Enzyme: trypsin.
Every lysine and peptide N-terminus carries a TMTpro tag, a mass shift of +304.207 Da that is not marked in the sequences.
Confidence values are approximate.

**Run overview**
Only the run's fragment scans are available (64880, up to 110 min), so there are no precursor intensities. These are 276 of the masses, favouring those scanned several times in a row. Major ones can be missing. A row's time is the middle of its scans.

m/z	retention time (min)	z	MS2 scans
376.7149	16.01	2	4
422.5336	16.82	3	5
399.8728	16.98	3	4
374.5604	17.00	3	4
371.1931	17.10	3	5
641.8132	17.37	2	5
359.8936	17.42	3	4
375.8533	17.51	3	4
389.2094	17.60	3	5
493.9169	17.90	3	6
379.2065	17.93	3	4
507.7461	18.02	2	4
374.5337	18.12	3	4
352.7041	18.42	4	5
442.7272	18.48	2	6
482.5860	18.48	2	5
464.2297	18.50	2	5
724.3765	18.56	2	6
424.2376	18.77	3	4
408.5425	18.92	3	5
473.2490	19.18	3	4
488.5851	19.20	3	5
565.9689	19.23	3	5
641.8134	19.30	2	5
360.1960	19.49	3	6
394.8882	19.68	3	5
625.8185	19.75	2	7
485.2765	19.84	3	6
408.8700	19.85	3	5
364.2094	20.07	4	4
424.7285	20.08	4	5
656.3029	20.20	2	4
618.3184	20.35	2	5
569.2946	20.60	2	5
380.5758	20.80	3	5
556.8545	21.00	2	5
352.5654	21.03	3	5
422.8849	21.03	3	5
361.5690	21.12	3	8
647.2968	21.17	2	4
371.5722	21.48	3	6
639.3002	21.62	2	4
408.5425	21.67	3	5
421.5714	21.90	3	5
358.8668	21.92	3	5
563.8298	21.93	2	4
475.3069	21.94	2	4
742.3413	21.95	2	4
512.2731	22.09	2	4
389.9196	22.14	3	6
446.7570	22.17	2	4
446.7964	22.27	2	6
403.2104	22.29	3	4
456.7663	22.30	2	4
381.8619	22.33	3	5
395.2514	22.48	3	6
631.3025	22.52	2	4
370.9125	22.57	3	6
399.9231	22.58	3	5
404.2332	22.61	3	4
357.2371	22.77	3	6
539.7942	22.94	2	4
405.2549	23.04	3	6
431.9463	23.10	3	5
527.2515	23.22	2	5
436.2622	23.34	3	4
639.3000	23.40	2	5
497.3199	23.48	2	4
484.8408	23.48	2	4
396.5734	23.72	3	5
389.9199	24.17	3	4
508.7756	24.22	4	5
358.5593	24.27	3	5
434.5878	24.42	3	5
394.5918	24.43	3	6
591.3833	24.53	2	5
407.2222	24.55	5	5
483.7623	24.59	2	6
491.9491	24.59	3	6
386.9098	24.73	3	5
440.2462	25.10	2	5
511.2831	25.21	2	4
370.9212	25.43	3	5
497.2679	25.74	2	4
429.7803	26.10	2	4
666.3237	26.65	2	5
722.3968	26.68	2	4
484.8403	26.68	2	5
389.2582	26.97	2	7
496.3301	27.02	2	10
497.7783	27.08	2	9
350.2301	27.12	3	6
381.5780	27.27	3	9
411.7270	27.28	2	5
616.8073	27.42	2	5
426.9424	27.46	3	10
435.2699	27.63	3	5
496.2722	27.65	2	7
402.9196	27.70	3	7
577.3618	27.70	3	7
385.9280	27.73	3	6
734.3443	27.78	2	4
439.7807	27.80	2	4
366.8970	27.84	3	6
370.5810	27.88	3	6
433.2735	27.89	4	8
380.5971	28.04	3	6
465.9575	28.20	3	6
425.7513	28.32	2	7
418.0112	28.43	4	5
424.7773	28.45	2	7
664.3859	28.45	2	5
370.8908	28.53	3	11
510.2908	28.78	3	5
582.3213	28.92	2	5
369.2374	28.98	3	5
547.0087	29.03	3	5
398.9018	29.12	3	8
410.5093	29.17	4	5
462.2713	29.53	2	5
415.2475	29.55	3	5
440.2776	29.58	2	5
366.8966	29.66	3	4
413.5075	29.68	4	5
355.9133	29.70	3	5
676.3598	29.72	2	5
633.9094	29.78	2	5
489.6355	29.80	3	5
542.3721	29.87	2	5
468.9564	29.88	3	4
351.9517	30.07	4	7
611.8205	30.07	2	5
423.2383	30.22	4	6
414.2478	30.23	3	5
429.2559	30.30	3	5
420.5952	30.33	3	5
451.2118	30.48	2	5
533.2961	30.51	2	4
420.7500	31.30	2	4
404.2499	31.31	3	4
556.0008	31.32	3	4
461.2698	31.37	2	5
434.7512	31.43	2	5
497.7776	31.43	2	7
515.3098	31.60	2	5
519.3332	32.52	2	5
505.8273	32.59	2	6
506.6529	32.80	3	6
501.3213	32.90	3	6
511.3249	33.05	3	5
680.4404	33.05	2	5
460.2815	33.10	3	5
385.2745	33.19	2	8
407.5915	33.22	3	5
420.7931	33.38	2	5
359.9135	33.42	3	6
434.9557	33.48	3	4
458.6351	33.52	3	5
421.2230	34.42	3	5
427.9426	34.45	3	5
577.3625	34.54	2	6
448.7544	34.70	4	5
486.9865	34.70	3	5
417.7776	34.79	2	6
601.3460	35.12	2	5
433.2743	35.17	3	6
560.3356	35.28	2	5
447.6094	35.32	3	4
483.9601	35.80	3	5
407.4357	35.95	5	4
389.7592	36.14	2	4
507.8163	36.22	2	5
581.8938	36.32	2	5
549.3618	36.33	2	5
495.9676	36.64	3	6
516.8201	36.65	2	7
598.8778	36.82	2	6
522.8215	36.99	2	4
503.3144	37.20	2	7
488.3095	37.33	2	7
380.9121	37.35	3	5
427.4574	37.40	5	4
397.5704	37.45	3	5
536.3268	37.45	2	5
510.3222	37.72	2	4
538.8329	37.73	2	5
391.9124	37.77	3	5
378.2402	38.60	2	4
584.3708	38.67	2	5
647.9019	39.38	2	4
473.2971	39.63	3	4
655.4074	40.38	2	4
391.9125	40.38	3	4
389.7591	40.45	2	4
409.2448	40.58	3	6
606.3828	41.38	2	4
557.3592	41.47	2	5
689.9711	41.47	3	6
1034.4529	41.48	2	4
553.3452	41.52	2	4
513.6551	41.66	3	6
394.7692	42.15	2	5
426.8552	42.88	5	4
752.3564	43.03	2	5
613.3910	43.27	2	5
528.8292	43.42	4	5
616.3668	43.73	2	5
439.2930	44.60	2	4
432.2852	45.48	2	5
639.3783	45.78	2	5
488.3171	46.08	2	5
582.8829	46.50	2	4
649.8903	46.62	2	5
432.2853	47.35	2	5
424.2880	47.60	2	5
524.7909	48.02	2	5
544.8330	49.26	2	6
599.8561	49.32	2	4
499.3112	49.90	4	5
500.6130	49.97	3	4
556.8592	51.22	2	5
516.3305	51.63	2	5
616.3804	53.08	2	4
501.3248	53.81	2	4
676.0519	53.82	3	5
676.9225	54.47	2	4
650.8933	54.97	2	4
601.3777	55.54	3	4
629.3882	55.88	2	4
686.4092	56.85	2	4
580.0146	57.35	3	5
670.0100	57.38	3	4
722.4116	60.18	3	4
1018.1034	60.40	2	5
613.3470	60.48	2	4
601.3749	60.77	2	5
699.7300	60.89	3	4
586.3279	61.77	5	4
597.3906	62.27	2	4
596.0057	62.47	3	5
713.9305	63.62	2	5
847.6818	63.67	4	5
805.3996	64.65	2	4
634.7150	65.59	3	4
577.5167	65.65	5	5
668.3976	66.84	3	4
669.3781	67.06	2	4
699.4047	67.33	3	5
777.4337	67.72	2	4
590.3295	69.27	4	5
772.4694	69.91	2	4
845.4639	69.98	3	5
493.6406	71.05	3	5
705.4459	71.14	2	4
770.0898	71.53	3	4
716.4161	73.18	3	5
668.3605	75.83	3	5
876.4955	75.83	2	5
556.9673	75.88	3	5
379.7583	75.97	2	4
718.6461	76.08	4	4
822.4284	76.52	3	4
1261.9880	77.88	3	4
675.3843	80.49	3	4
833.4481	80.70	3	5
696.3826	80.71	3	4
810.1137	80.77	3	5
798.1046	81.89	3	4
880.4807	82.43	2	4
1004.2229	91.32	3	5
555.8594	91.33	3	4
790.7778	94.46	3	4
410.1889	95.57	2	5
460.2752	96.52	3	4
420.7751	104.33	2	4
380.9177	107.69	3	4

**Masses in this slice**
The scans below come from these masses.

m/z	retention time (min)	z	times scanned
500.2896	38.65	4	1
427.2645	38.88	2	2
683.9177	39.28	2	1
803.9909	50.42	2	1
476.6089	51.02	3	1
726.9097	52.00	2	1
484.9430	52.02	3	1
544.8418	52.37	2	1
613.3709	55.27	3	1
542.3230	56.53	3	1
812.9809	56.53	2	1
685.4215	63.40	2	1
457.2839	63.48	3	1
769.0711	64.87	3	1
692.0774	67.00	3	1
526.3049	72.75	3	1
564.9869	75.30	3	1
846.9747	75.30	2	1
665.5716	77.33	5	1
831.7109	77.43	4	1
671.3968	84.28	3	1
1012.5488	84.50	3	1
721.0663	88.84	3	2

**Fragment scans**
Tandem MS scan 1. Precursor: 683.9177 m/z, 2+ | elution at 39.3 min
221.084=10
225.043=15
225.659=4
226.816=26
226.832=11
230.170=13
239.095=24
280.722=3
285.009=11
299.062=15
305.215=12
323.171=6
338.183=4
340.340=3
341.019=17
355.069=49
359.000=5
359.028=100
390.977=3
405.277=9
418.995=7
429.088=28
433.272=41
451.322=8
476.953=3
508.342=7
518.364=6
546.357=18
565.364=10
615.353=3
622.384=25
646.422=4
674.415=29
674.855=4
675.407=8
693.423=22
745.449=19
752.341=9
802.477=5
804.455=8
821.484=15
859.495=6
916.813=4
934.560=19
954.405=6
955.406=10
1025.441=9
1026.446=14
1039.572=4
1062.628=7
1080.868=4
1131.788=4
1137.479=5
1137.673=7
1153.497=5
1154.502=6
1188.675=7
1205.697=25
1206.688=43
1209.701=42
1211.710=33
ID: QIQAGGGK (0.99)
Ions assigned: 305.215 -> whole tag | 405.277 -> a1 | 433.272 -> b1 | 451.322 -> y1 | 508.342 -> y2 | 518.364 -> a2 | 546.357 -> b2 | 565.364 -> y3 | 622.384 -> y4 | 646.422 -> a3 | 674.415 -> b3 | 675.407 -> p-17^2 | 693.423 -> y5 | 745.449 -> b4 | 802.477 -> b5 | 804.455 -> y6-17 | 821.484 -> y6 | 859.495 -> b6 | 934.560 -> y7

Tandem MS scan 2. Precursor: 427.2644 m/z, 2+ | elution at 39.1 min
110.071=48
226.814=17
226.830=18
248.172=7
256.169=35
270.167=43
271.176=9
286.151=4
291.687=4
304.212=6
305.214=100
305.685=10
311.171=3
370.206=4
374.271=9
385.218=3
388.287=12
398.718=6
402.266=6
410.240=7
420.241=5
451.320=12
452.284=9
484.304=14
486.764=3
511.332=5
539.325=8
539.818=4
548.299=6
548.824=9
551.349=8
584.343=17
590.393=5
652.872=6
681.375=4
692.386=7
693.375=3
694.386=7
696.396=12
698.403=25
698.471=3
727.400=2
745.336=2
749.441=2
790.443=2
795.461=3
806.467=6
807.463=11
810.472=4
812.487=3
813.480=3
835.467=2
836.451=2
ID: not identified

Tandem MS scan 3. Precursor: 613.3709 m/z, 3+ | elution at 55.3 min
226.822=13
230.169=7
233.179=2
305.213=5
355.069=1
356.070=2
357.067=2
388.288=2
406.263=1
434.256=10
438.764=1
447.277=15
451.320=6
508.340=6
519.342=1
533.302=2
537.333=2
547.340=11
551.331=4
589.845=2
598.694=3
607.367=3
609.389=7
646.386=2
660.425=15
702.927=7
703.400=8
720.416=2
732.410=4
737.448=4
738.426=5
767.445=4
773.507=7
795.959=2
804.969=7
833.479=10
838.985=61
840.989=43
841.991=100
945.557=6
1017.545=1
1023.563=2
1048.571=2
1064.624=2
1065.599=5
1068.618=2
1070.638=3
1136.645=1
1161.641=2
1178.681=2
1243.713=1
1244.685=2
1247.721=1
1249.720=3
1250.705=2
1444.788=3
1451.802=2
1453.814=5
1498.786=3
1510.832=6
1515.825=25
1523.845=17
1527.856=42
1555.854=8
ID: ELIIGDRQTGK (0.99)
Ions assigned: 305.213 -> whole tag | 406.263 -> a1 | 434.256 -> b1 | 438.764 -> y5-17^2 | 447.277 -> y5^2 | 451.320 -> y1 | 508.340 -> y2 | 519.342 -> a2 | 533.302 -> y7^2 | 547.340 -> b2 | 551.331 -> b7^2 | 589.845 -> y8^2 | 607.367 -> p-18^3 | 609.389 -> y3 | 646.386 -> y9^2 | 660.425 -> b3 | 702.927 -> y10^2 | 720.416 -> y4-17 | 737.448 -> y4 | 773.507 -> b4 | 945.557 -> b6 | 1048.571 -> y7-17 | 1065.599 -> y7 | 1178.681 -> y8

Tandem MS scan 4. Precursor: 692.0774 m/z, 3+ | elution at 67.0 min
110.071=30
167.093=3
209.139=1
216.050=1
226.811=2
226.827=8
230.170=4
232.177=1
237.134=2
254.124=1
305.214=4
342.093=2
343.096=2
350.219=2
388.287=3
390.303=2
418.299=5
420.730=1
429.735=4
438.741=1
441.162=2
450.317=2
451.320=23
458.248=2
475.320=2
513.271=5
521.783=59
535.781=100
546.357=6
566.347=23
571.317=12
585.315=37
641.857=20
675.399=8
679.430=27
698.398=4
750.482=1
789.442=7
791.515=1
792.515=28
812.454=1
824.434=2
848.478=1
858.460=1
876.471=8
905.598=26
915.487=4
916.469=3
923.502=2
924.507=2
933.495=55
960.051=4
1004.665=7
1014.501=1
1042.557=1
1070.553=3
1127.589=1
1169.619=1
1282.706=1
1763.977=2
ID: IGAENSGHVILLDK (0.99)
Ions assigned: 110.071 -> immonium H | 209.139 -> internal HV-28 | 237.134 -> internal HV | 305.214 -> whole tag | 350.219 -> internal HVI | 390.303 -> a1 | 418.299 -> b1 | 451.320 -> y1 | 475.320 -> b2 | 535.781 -> b8^2 | 546.357 -> b3 | 566.347 -> y2 | 585.315 -> b9^2 | 641.857 -> b10^2 | 675.399 -> b4 | 679.430 -> y3 | 698.398 -> b11^2 | 789.442 -> b5 | 792.515 -> y4 | 812.454 -> b13^2 | 848.478 -> a6 | 858.460 -> b6-18 | 876.471 -> b6 | 905.598 -> y5 | 915.487 -> b7-18 | 916.469 -> b7-17 | 933.495 -> b7 | 1004.665 -> y6 | 1042.557 -> a8 | 1070.553 -> b8 | 1169.619 -> b9 | 1282.706 -> b10

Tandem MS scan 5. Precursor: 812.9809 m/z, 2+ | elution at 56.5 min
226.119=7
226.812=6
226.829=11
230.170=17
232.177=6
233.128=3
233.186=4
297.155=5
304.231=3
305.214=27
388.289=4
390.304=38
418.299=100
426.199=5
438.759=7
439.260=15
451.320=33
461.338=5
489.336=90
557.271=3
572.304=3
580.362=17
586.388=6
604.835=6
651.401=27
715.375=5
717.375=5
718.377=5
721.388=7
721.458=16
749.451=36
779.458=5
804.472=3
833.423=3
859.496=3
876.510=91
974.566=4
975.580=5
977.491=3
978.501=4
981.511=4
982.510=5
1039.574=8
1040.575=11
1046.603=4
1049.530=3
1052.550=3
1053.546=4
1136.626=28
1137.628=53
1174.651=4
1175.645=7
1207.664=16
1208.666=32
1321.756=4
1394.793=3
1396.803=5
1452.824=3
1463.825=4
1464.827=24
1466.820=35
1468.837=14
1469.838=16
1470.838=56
ID: IAPYPQAEK (0.99)
Ions assigned: 226.119 -> internal PQ | 297.155 -> internal PQA | 305.214 -> whole tag | 390.304 -> a1 | 418.299 -> b1 | 426.199 -> internal PQAE | 438.759 -> y5^2 | 451.320 -> y1 | 461.338 -> a2 | 489.336 -> b2 | 557.271 -> internal PYPQA | 580.362 -> y2 | 586.388 -> b3 | 651.401 -> y3 | 721.458 -> a4 | 749.451 -> b4 | 779.458 -> y4 | 804.472 -> p-17^2 | 876.510 -> y5 | 974.566 -> b6 | 1039.574 -> y6 | 1136.626 -> y7 | 1174.651 -> b8 | 1207.664 -> y8

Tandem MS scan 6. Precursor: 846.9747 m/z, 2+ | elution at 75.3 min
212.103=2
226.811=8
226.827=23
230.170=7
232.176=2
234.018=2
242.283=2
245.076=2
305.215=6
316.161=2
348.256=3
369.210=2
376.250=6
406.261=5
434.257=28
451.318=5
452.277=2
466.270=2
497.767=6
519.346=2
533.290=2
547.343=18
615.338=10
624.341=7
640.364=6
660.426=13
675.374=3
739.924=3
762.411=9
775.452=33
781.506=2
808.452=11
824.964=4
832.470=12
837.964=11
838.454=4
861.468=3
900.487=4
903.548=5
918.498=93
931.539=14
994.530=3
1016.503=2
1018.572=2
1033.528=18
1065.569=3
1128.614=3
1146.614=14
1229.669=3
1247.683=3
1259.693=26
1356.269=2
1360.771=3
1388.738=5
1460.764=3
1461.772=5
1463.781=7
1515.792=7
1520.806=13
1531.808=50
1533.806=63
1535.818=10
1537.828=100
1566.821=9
ID: ELLDGVSQTLASR (0.99)
Ions assigned: 305.215 -> whole tag | 316.161 -> y3-17 | 406.261 -> a1 | 434.257 -> b1 | 519.346 -> a2 | 547.343 -> b2 | 660.426 -> b3 | 675.374 -> y6 | 762.411 -> y7 | 775.452 -> b4 | 832.470 -> b5 | 837.964 -> p-18^2 | 838.454 -> p-17^2 | 861.468 -> y8 | 900.487 -> y9-18 | 903.548 -> a6 | 918.498 -> y9 | 931.539 -> b6 | 1016.503 -> y10-17 | 1018.572 -> b7 | 1033.528 -> y10 | 1128.614 -> b8-18 | 1229.669 -> b9-18 | 1247.683 -> b9 | 1259.693 -> y12 | 1360.771 -> b10

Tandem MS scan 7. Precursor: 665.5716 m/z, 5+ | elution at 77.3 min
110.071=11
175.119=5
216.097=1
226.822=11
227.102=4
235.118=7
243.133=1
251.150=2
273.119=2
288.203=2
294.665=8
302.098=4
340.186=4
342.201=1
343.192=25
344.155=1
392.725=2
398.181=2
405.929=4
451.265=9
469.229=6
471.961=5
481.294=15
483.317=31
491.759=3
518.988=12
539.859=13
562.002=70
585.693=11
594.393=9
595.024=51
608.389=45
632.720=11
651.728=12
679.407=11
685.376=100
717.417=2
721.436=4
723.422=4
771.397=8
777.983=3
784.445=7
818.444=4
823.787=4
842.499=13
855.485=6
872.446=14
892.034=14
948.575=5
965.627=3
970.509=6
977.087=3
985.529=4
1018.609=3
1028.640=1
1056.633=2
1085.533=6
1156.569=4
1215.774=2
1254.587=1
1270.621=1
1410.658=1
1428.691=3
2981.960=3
ID: LKDLHPELEVIGTNADDAVPHYLR (0.99)
Ions assigned: 110.071 -> immonium H | 175.119 -> y1 | 216.097 -> internal TN | 227.102 -> internal PE | 235.118 -> internal HP | 243.133 -> internal EL | 251.150 -> internal LH | 273.119 -> internal GTN | 288.203 -> y2 | 294.665 -> y4^2 | 302.098 -> internal ADD | 340.186 -> internal PEL | 342.201 -> internal LEV | 343.192 -> y5^2 | 344.155 -> internal GTNA | 392.725 -> y6^2 | 398.181 -> internal PHY | 405.929 -> b5^3 | 451.265 -> y3 | 469.229 -> internal PELE | 481.294 -> b7^3 | 483.317 -> b3^2 | 518.988 -> b8^3 | 539.859 -> b4^2 | 562.002 -> b9^3 | 595.024 -> b10^3 | 608.389 -> b5^2 | 632.720 -> b11^3 | 651.728 -> b12^3 | 685.376 -> y5 | 721.436 -> b7^2 | 723.422 -> b14^3 | 777.983 -> b8^2 | 784.445 -> y6 | 823.787 -> b17^3 | 842.499 -> b9^2 | 855.485 -> y7 | 892.034 -> b10^2 | 948.575 -> b11^2 | 965.627 -> b3 | 970.509 -> y8 | 977.087 -> b12^2 | 1018.609 -> b13-18^2 | 1085.533 -> y9 | 1156.569 -> y10 | 1215.774 -> b5 | 1270.621 -> y11 | 1428.691 -> y13

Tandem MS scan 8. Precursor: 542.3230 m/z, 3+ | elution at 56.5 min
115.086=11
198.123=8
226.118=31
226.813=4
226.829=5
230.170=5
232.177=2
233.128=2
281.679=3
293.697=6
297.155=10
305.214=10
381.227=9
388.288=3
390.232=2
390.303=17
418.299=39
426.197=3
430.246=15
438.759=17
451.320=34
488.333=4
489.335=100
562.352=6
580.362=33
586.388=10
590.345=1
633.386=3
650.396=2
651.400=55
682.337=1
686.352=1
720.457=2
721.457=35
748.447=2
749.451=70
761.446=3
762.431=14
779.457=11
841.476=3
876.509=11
The same neutral mass as scan 5, at another charge and at about the same time. The peaks in common include that scan's b3, b4, y1, y2, y3, y4, y5 and y5^2.
ID: IAPYPQAEK (0.99)
Ions assigned: 198.123 -> internal PQ-28 | 226.118 -> internal PQ | 281.679 -> y2-18^2 | 297.155 -> internal PQA | 305.214 -> whole tag | 381.227 -> y4-18^2 | 390.232 -> y4^2 | 390.303 -> a1 | 418.299 -> b1 | 426.197 -> internal PQAE | 430.246 -> y5-17^2 | 438.759 -> y5^2 | 451.320 -> y1 | 489.335 -> b2 | 562.352 -> y2-18 | 580.362 -> y2 | 586.388 -> b3 | 633.386 -> y3-18 | 651.400 -> y3 | 721.457 -> a4 | 749.451 -> b4 | 761.446 -> y4-18 | 762.431 -> y4-17 | 779.457 -> y4 | 876.509 -> y5

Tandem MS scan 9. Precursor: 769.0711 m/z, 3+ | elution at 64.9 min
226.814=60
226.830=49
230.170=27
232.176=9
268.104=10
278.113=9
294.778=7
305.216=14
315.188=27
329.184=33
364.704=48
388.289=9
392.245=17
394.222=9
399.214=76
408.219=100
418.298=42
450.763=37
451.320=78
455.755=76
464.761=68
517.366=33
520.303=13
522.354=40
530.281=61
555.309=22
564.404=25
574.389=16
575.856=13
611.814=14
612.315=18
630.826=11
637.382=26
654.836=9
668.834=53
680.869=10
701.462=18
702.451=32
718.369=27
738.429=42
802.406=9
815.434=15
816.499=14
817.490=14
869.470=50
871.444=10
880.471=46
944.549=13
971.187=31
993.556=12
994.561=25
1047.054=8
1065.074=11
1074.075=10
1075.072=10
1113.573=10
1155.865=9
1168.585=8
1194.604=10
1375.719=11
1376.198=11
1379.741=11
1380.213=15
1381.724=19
ID: QSHASIMYNVMTDAK as its M+1 isotope (0.98)
Ions assigned: 278.113 -> internal YN | 305.216 -> whole tag | 329.184 -> b3^2 | 364.704 -> b4^2 | 399.214 -> b5-18^2 | 408.219 -> b5^2 | 451.320 -> y1 | 455.755 -> b6-18^2 | 464.761 -> b6^2 | 520.303 -> b2 | 522.354 -> y2 | 530.281 -> b7^2 | 611.814 -> b8^2 | 612.315 -> b8^2 isotope | 637.382 -> y3 | 668.834 -> b9^2 | 718.369 -> b10^2 | 738.429 -> y4 | 815.434 -> b5 | 869.470 -> y5

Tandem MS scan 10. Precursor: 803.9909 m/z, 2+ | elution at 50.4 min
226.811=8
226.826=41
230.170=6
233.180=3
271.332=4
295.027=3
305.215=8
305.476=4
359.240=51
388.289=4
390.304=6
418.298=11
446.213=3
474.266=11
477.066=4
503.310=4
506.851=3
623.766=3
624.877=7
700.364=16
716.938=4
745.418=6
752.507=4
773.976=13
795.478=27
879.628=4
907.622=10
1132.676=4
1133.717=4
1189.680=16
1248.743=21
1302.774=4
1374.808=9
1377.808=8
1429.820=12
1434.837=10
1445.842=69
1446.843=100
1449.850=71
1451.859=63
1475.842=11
ID: IGKPEDIAR (0.99)
Ions assigned: 305.215 -> whole tag | 359.240 -> y3 | 390.304 -> a1 | 418.298 -> b1 | 474.266 -> y4 | 624.877 -> b6^2 | 700.364 -> y6 | 716.938 -> b8^2 | 795.478 -> p-17^2 | 879.628 -> a3 | 907.622 -> b3 | 1133.717 -> b5 | 1189.680 -> y8 | 1248.743 -> b6

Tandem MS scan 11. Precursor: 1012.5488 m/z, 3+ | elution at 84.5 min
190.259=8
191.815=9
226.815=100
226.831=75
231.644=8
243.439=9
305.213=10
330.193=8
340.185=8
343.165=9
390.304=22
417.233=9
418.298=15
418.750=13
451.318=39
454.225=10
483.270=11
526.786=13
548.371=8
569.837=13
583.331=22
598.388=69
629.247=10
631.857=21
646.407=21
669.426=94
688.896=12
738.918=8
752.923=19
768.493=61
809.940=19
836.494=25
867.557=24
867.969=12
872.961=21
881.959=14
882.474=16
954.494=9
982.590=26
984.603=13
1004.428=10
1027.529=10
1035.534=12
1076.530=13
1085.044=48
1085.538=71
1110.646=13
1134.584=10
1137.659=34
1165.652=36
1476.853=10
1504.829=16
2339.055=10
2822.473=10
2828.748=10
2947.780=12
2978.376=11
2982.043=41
ID: RFLDESLPLENGSYQDVVAFK (0.99)
Ions assigned: 305.213 -> whole tag | 340.185 -> internal PLE | 418.750 -> b4^2 | 451.318 -> y1 | 483.270 -> b5^2 | 526.786 -> b6^2 | 583.331 -> b7^2 | 598.388 -> y2 | 631.857 -> b8^2 | 669.426 -> y3 | 752.923 -> b10^2 | 768.493 -> y4 | 809.940 -> b11^2 | 836.494 -> b4 | 867.557 -> y5 | 872.961 -> b13-18^2 | 881.959 -> b13^2 | 954.494 -> b14-18^2 | 982.590 -> y6 | 1027.529 -> b15^2 | 1035.534 -> b6-17 | 1076.530 -> b16-17^2 | 1085.044 -> b16^2 | 1085.538 -> b16^2 isotope | 1110.646 -> y7 | 1134.584 -> b17^2 | 1137.659 -> a7 | 1165.652 -> b7 | 1504.829 -> b10

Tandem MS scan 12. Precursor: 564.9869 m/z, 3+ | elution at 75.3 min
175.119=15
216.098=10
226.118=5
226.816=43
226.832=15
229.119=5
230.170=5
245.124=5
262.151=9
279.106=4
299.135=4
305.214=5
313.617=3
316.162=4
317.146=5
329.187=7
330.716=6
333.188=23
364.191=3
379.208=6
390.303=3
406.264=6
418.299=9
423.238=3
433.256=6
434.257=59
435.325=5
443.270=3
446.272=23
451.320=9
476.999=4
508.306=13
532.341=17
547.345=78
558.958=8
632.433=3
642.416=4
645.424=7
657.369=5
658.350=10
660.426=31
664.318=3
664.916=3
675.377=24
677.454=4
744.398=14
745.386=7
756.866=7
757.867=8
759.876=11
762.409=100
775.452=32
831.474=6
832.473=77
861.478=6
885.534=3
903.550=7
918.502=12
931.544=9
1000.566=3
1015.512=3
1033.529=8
The same neutral mass as scan 6, at another charge and at about the same time. Shared peaks include that scan's b4, b5, b6, y6, y7, y8, y9 and y10.
ID: ELLDGVSQTLASR (0.99)
Ions assigned: 175.119 -> y1 | 216.098 -> internal SQ | 229.119 -> internal LD | 245.124 -> y2-17 | 262.151 -> y2 | 299.135 -> internal SQT-18 | 305.214 -> whole tag | 316.162 -> y3-17 | 317.146 -> internal SQT | 329.187 -> y6-18^2 | 333.188 -> y3 | 406.264 -> a1 | 434.257 -> b1 | 446.272 -> y4 | 547.345 -> b2 | 632.433 -> a3 | 642.416 -> b3-18 | 657.369 -> y6-18 | 658.350 -> y6-17 | 660.426 -> b3 | 675.377 -> y6 | 744.398 -> y7-18 | 745.386 -> y7-17 | 762.409 -> y7 | 775.452 -> b4 | 832.473 -> b5 | 861.478 -> y8 | 903.550 -> a6 | 918.502 -> y9 | 931.544 -> b6 | 1000.566 -> b7-18 | 1015.512 -> y10-18 | 1033.529 -> y10

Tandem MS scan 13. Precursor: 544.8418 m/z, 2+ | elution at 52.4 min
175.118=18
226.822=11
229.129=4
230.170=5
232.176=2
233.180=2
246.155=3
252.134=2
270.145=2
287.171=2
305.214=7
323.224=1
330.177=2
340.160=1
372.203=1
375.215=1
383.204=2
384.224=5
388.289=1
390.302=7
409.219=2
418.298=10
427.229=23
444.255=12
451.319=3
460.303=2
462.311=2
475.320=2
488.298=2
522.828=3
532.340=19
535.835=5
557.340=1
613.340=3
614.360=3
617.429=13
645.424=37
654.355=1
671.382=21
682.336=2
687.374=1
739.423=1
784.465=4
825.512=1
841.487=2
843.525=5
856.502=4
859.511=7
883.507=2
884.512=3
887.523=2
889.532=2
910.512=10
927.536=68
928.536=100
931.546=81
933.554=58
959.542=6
ID: IGGIPTAR (0.99)
Ions assigned: 175.118 -> y1 | 229.129 -> y2-17 | 246.155 -> y2 | 252.134 -> internal PTA-18 | 270.145 -> internal PTA | 305.214 -> whole tag | 330.177 -> y3-17 | 390.302 -> a1 | 418.298 -> b1 | 427.229 -> y4-17 | 444.255 -> y4 | 475.320 -> b2 | 532.340 -> b3 | 535.835 -> p-18^2 | 557.340 -> y5 | 614.360 -> y6 | 617.429 -> a4 | 645.424 -> b4 | 654.355 -> y7-17 | 671.382 -> y7 | 825.512 -> b6-18 | 843.525 -> b6

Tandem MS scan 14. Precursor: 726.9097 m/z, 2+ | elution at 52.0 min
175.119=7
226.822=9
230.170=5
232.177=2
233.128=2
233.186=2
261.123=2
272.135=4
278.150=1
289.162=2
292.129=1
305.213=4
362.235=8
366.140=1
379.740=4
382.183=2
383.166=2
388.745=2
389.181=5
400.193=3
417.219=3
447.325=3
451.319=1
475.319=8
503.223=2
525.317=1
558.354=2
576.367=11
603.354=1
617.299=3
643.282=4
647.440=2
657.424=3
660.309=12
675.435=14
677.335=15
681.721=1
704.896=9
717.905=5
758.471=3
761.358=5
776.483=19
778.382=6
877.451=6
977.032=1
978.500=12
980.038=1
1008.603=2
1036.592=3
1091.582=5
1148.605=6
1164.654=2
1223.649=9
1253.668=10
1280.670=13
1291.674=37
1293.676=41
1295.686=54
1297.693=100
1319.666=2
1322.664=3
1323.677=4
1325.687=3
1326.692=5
ID: GLTVTPYQNR (0.99)
Ions assigned: 175.119 -> y1 | 272.135 -> y2-17 | 289.162 -> y2 | 305.213 -> whole tag | 362.235 -> b1 | 389.181 -> internal PYQ | 400.193 -> y3-17 | 417.219 -> y3 | 447.325 -> a2 | 475.319 -> b2 | 503.223 -> internal PYQN | 558.354 -> b3-18 | 576.367 -> b3 | 647.440 -> a4 | 657.424 -> b4-18 | 660.309 -> y5-17 | 675.435 -> b4 | 677.335 -> y5 | 717.905 -> p-18^2 | 758.471 -> b5-18 | 761.358 -> y6-17 | 776.483 -> b5 | 778.382 -> y6 | 877.451 -> y7 | 978.500 -> y8 | 1008.603 -> a7 | 1036.592 -> b7 | 1091.582 -> y9 | 1164.654 -> b8

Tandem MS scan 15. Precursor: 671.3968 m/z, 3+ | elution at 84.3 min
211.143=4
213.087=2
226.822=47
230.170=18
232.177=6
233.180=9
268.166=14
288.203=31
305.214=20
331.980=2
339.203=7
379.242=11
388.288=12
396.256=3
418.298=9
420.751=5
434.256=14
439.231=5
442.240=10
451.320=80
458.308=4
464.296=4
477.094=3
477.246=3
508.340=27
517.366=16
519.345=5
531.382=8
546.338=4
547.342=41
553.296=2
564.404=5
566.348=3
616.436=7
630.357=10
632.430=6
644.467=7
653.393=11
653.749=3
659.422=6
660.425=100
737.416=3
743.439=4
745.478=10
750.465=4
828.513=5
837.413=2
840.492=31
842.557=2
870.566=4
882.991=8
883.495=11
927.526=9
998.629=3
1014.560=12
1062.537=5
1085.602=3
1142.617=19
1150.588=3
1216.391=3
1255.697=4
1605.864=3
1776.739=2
ID: EILPIGASSPIQVDIR (0.99)
Ions assigned: 211.143 -> internal LP | 268.166 -> internal PIG | 288.203 -> y2 | 305.214 -> whole tag | 339.203 -> internal PIQ | 420.751 -> y7^2 | 434.256 -> b1 | 519.345 -> a2 | 547.342 -> b2 | 553.296 -> internal PIQVD | 630.357 -> y5 | 632.430 -> a3 | 660.425 -> b3 | 743.439 -> y6 | 840.492 -> y7 | 870.566 -> b5 | 927.526 -> y8 | 998.629 -> b7 | 1014.560 -> y9 | 1085.602 -> y10 | 1142.617 -> y11 | 1255.697 -> y12

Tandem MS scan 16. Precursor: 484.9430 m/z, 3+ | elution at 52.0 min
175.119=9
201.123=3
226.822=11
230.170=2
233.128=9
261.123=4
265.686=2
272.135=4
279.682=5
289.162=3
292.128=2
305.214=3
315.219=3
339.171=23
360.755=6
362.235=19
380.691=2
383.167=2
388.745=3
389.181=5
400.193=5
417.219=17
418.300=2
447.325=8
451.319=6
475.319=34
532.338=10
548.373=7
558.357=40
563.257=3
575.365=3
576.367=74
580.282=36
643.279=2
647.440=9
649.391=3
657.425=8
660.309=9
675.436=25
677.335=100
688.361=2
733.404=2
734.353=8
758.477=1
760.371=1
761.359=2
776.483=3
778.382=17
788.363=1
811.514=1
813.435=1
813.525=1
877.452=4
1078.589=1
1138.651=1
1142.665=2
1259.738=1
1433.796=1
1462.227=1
Same neutral mass as scan 14, at another charge and at about the same time. The peaks in common include that scan's b4, b5, y1, y2, y3, y5, y6 and y7.
ID: GLTVTPYQNR (0.99)
Ions assigned: 175.119 -> y1 | 201.123 -> internal TV | 233.128 -> internal PY-28 | 261.123 -> internal PY | 272.135 -> y2-17 | 289.162 -> y2 | 292.128 -> internal YQ | 305.214 -> whole tag | 339.171 -> y5^2 | 362.235 -> b1 | 380.691 -> y6-18^2 | 389.181 -> internal PYQ | 400.193 -> y3-17 | 417.219 -> y3 | 447.325 -> a2 | 475.319 -> b2 | 548.373 -> a3 | 558.357 -> b3-18 | 563.257 -> y4-17 | 576.367 -> b3 | 580.282 -> y4 | 647.440 -> a4 | 657.425 -> b4-18 | 660.309 -> y5-17 | 675.436 -> b4 | 677.335 -> y5 | 758.477 -> b5-18 | 760.371 -> y6-18 | 761.359 -> y6-17 | 776.483 -> b5 | 778.382 -> y6 | 877.452 -> y7

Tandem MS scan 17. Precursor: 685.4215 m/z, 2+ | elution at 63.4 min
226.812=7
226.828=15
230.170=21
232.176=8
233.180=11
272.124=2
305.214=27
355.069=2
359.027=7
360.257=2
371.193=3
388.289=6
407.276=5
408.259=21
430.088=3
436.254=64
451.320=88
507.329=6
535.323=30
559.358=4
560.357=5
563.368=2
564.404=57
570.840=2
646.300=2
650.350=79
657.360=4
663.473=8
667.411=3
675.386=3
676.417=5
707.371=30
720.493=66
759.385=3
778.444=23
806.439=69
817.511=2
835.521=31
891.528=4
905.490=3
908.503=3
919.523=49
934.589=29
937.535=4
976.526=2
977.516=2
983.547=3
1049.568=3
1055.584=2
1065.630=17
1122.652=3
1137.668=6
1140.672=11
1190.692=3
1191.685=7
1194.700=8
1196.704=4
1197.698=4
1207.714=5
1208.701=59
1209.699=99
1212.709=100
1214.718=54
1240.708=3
ID: MVDGVIK (0.99)
Ions assigned: 272.124 -> internal VDG | 305.214 -> whole tag | 371.193 -> internal VDGV | 408.259 -> a1 | 436.254 -> b1 | 451.320 -> y1 | 507.329 -> a2 | 535.323 -> b2 | 564.404 -> y2 | 650.350 -> b3 | 663.473 -> y3 | 676.417 -> p-18^2 | 707.371 -> b4 | 720.493 -> y4 | 778.444 -> a5 | 806.439 -> b5 | 817.511 -> y5-18 | 835.521 -> y5 | 891.528 -> a6 | 919.523 -> b6 | 934.589 -> y6

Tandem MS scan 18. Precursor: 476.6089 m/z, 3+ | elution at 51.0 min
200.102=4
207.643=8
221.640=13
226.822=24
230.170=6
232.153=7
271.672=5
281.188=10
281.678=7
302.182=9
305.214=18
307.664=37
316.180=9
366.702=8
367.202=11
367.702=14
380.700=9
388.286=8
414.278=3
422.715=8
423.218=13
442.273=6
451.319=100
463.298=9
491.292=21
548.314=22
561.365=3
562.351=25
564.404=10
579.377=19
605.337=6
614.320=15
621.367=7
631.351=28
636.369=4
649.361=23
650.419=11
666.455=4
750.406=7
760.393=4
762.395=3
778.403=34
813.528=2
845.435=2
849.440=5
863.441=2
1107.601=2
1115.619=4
ID: WGTEAQK (0.99)
Ions assigned: 200.102 -> internal AQ | 281.678 -> y2-17^2 | 305.214 -> whole tag | 451.319 -> y1 | 463.298 -> a1 | 491.292 -> b1 | 548.314 -> b2 | 561.365 -> y2-18 | 562.351 -> y2-17 | 579.377 -> y2 | 621.367 -> a3 | 631.351 -> b3-18 | 649.361 -> b3 | 650.419 -> y3 | 750.406 -> a4 | 760.393 -> b4-18 | 778.403 -> b4 | 849.440 -> b5

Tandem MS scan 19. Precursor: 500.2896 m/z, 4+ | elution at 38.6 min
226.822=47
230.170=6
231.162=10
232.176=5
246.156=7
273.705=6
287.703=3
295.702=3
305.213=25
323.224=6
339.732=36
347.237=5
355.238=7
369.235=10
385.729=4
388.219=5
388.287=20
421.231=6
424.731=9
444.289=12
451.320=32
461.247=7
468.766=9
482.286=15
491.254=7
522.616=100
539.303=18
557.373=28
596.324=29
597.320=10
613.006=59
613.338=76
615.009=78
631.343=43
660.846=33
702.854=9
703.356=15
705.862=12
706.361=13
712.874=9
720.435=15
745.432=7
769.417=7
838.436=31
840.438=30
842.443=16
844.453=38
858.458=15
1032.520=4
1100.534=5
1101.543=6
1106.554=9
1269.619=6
ID: RLYPENNEARK (0.99)
Ions assigned: 226.822 -> y3^3 | 231.162 -> b1^2 | 287.703 -> b2^2 | 295.702 -> y2-17^2 | 305.213 -> whole tag | 339.732 -> y3^2 | 369.235 -> b3^2 | 421.231 -> y8^3 | 451.320 -> y1 | 482.286 -> b5^2 | 539.303 -> b6^2 | 557.373 -> b2-17 | 596.324 -> b7^2 | 631.343 -> y8^2 | 660.846 -> b8^2 | 712.874 -> y9^2 | 720.435 -> b3-17 | 769.417 -> y10^2

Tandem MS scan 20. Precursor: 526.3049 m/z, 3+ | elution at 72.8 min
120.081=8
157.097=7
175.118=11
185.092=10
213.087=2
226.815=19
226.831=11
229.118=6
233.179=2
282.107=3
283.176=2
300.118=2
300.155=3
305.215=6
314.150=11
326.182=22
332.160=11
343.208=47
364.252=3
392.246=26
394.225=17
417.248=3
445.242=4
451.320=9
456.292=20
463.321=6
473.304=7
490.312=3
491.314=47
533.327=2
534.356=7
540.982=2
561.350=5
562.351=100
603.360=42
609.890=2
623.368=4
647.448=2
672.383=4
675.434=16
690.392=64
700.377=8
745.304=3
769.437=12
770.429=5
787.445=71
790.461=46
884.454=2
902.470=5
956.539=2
ID: SVALDPSFIPAR (0.99)
Ions assigned: 120.081 -> immonium F | 157.097 -> internal PS-28 | 175.118 -> y1 | 185.092 -> internal PS | 213.087 -> internal DP | 229.118 -> internal LD | 282.107 -> internal DPS-18 | 300.118 -> internal DPS | 300.155 -> internal ALD | 305.215 -> whole tag | 314.150 -> internal PSF-18 | 326.182 -> y3-17 | 332.160 -> internal PSF | 343.208 -> y3 | 364.252 -> a1 | 392.246 -> b1 | 394.225 -> y7^2 | 445.242 -> internal PSFI | 456.292 -> y4 | 463.321 -> a2 | 473.304 -> b2-18 | 491.314 -> b2 | 534.356 -> a3 | 562.351 -> b3 | 603.360 -> y5 | 672.383 -> y6-18 | 675.434 -> b4 | 690.392 -> y6 | 769.437 -> y7-18 | 787.445 -> y7 | 790.461 -> b5 | 884.454 -> y8-18 | 902.470 -> y8 | 956.539 -> b7-18

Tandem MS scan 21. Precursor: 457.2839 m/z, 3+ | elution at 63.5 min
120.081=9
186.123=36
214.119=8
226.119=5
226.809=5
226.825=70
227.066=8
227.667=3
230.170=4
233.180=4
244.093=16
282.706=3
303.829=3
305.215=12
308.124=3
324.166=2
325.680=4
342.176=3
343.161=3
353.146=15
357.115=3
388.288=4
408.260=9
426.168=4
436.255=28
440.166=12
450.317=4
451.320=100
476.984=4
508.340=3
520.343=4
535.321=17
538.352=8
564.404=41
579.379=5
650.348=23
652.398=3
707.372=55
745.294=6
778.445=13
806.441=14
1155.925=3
The same neutral mass as scan 17, at another charge and at about the same time. Shared peaks include scan 17's b1, b2, b3, b4, b5, y1 and y2.
ID: MVDGVIK (0.99)
Ions assigned: 282.706 -> y2^2 | 305.215 -> whole tag | 408.260 -> a1 | 436.255 -> b1 | 451.320 -> y1 | 535.321 -> b2 | 564.404 -> y2 | 650.348 -> b3 | 707.372 -> b4 | 778.445 -> a5 | 806.441 -> b5

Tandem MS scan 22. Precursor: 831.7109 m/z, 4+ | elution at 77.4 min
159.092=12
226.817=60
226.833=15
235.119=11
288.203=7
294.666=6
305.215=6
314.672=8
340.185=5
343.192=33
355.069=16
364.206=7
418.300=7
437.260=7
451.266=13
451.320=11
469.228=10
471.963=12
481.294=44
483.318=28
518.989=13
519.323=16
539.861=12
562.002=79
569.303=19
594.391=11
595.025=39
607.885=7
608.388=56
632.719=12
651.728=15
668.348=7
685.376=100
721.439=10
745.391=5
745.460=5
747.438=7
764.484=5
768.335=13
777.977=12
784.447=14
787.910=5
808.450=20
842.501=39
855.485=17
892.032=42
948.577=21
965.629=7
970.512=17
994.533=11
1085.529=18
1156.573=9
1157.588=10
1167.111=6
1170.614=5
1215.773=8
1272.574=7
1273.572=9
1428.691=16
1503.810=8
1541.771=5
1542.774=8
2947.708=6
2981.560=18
Same neutral mass as scan 7, in a different charge state and at about the same time. Recurring here: that scan's y5, y5^2, y6, y7, y8, y9, y10 and y13.
ID: LKDLHPELEVIGTNADDAVPHYLR (0.99)
Ions assigned: 235.119 -> internal HP | 288.203 -> y2 | 294.666 -> y4^2 | 305.215 -> whole tag | 340.185 -> internal PEL | 343.192 -> y5^2 | 418.300 -> b1 | 451.266 -> y3 | 469.228 -> internal PELE | 481.294 -> b7^3 | 483.318 -> b3^2 | 518.989 -> b8^3 | 519.323 -> b8^3 isotope | 539.861 -> b4^2 | 562.002 -> b9^3 | 595.025 -> b10^3 | 608.388 -> b5^2 | 632.719 -> b11^3 | 651.728 -> b12^3 | 668.348 -> y5-17 | 685.376 -> y5 | 721.439 -> b7^2 | 777.977 -> b8^2 | 784.447 -> y6 | 842.501 -> b9^2 | 855.485 -> y7 | 892.032 -> b10^2 | 948.577 -> b11^2 | 965.629 -> b3 | 970.512 -> y8 | 1085.529 -> y9 | 1156.573 -> y10 | 1215.773 -> b5 | 1428.691 -> y13 | 1541.771 -> y14 | 1542.774 -> y14 isotope

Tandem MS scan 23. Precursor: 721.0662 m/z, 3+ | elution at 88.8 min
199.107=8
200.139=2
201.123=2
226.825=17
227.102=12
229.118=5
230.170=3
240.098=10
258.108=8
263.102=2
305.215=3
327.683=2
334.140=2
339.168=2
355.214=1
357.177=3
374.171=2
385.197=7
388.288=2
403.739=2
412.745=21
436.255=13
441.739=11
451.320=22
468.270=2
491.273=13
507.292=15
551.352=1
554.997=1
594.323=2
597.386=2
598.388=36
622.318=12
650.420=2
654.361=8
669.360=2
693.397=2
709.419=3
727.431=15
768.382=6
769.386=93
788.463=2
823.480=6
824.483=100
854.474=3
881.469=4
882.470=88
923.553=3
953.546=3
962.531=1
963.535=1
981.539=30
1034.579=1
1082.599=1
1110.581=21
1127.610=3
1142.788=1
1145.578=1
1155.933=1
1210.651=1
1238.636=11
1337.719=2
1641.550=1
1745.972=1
ID: MAFDLVEQVPEFK (0.99)
Ions assigned: 199.107 -> internal PE-28 | 201.123 -> internal DL-28 | 227.102 -> internal PE | 229.118 -> internal DL | 240.098 -> internal EQ-18 | 258.108 -> internal EQ | 263.102 -> internal FD | 305.215 -> whole tag | 334.140 -> internal AFD | 339.168 -> internal VEQ-18 | 355.214 -> y3-18^2 | 357.177 -> internal VEQ | 374.171 -> internal PEF | 403.739 -> y4-18^2 | 412.745 -> y4^2 | 436.255 -> b1 | 451.320 -> y1 | 507.292 -> b2 | 598.388 -> y2 | 654.361 -> b3 | 709.419 -> y3-18 | 727.431 -> y3 | 769.386 -> b4 | 824.483 -> y4 | 854.474 -> y12-18^2 | 882.470 -> b5 | 923.553 -> y5 | 953.546 -> a6 | 963.535 -> b6-18 | 981.539 -> b6 | 1034.579 -> y6-17 | 1110.581 -> b7 | 1210.651 -> a8 | 1238.636 -> b8 | 1337.719 -> b9

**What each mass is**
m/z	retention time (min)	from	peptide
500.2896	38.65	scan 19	RLYPENNEARK
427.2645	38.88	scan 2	unassigned
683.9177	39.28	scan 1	QIQAGGGK
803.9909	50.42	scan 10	IGKPEDIAR
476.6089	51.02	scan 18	WGTEAQK
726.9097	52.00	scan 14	GLTVTPYQNR
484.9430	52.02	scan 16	GLTVTPYQNR
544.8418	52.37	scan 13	IGGIPTAR
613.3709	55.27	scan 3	ELIIGDRQTGK
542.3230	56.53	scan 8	IAPYPQAEK
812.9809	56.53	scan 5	IAPYPQAEK
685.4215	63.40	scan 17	MVDGVIK
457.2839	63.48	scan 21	MVDGVIK
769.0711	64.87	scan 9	QSHASIMYNVMTDAK as its M+1 isotope
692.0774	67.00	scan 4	IGAENSGHVILLDK
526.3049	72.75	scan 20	SVALDPSFIPAR
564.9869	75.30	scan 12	ELLDGVSQTLASR
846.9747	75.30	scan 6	ELLDGVSQTLASR
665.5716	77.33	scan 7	LKDLHPELEVIGTNADDAVPHYLR
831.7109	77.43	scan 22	LKDLHPELEVIGTNADDAVPHYLR
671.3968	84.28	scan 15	EILPIGASSPIQVDIR
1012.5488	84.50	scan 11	RFLDESLPLENGSYQDVVAFK
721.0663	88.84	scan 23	MAFDLVEQVPEFK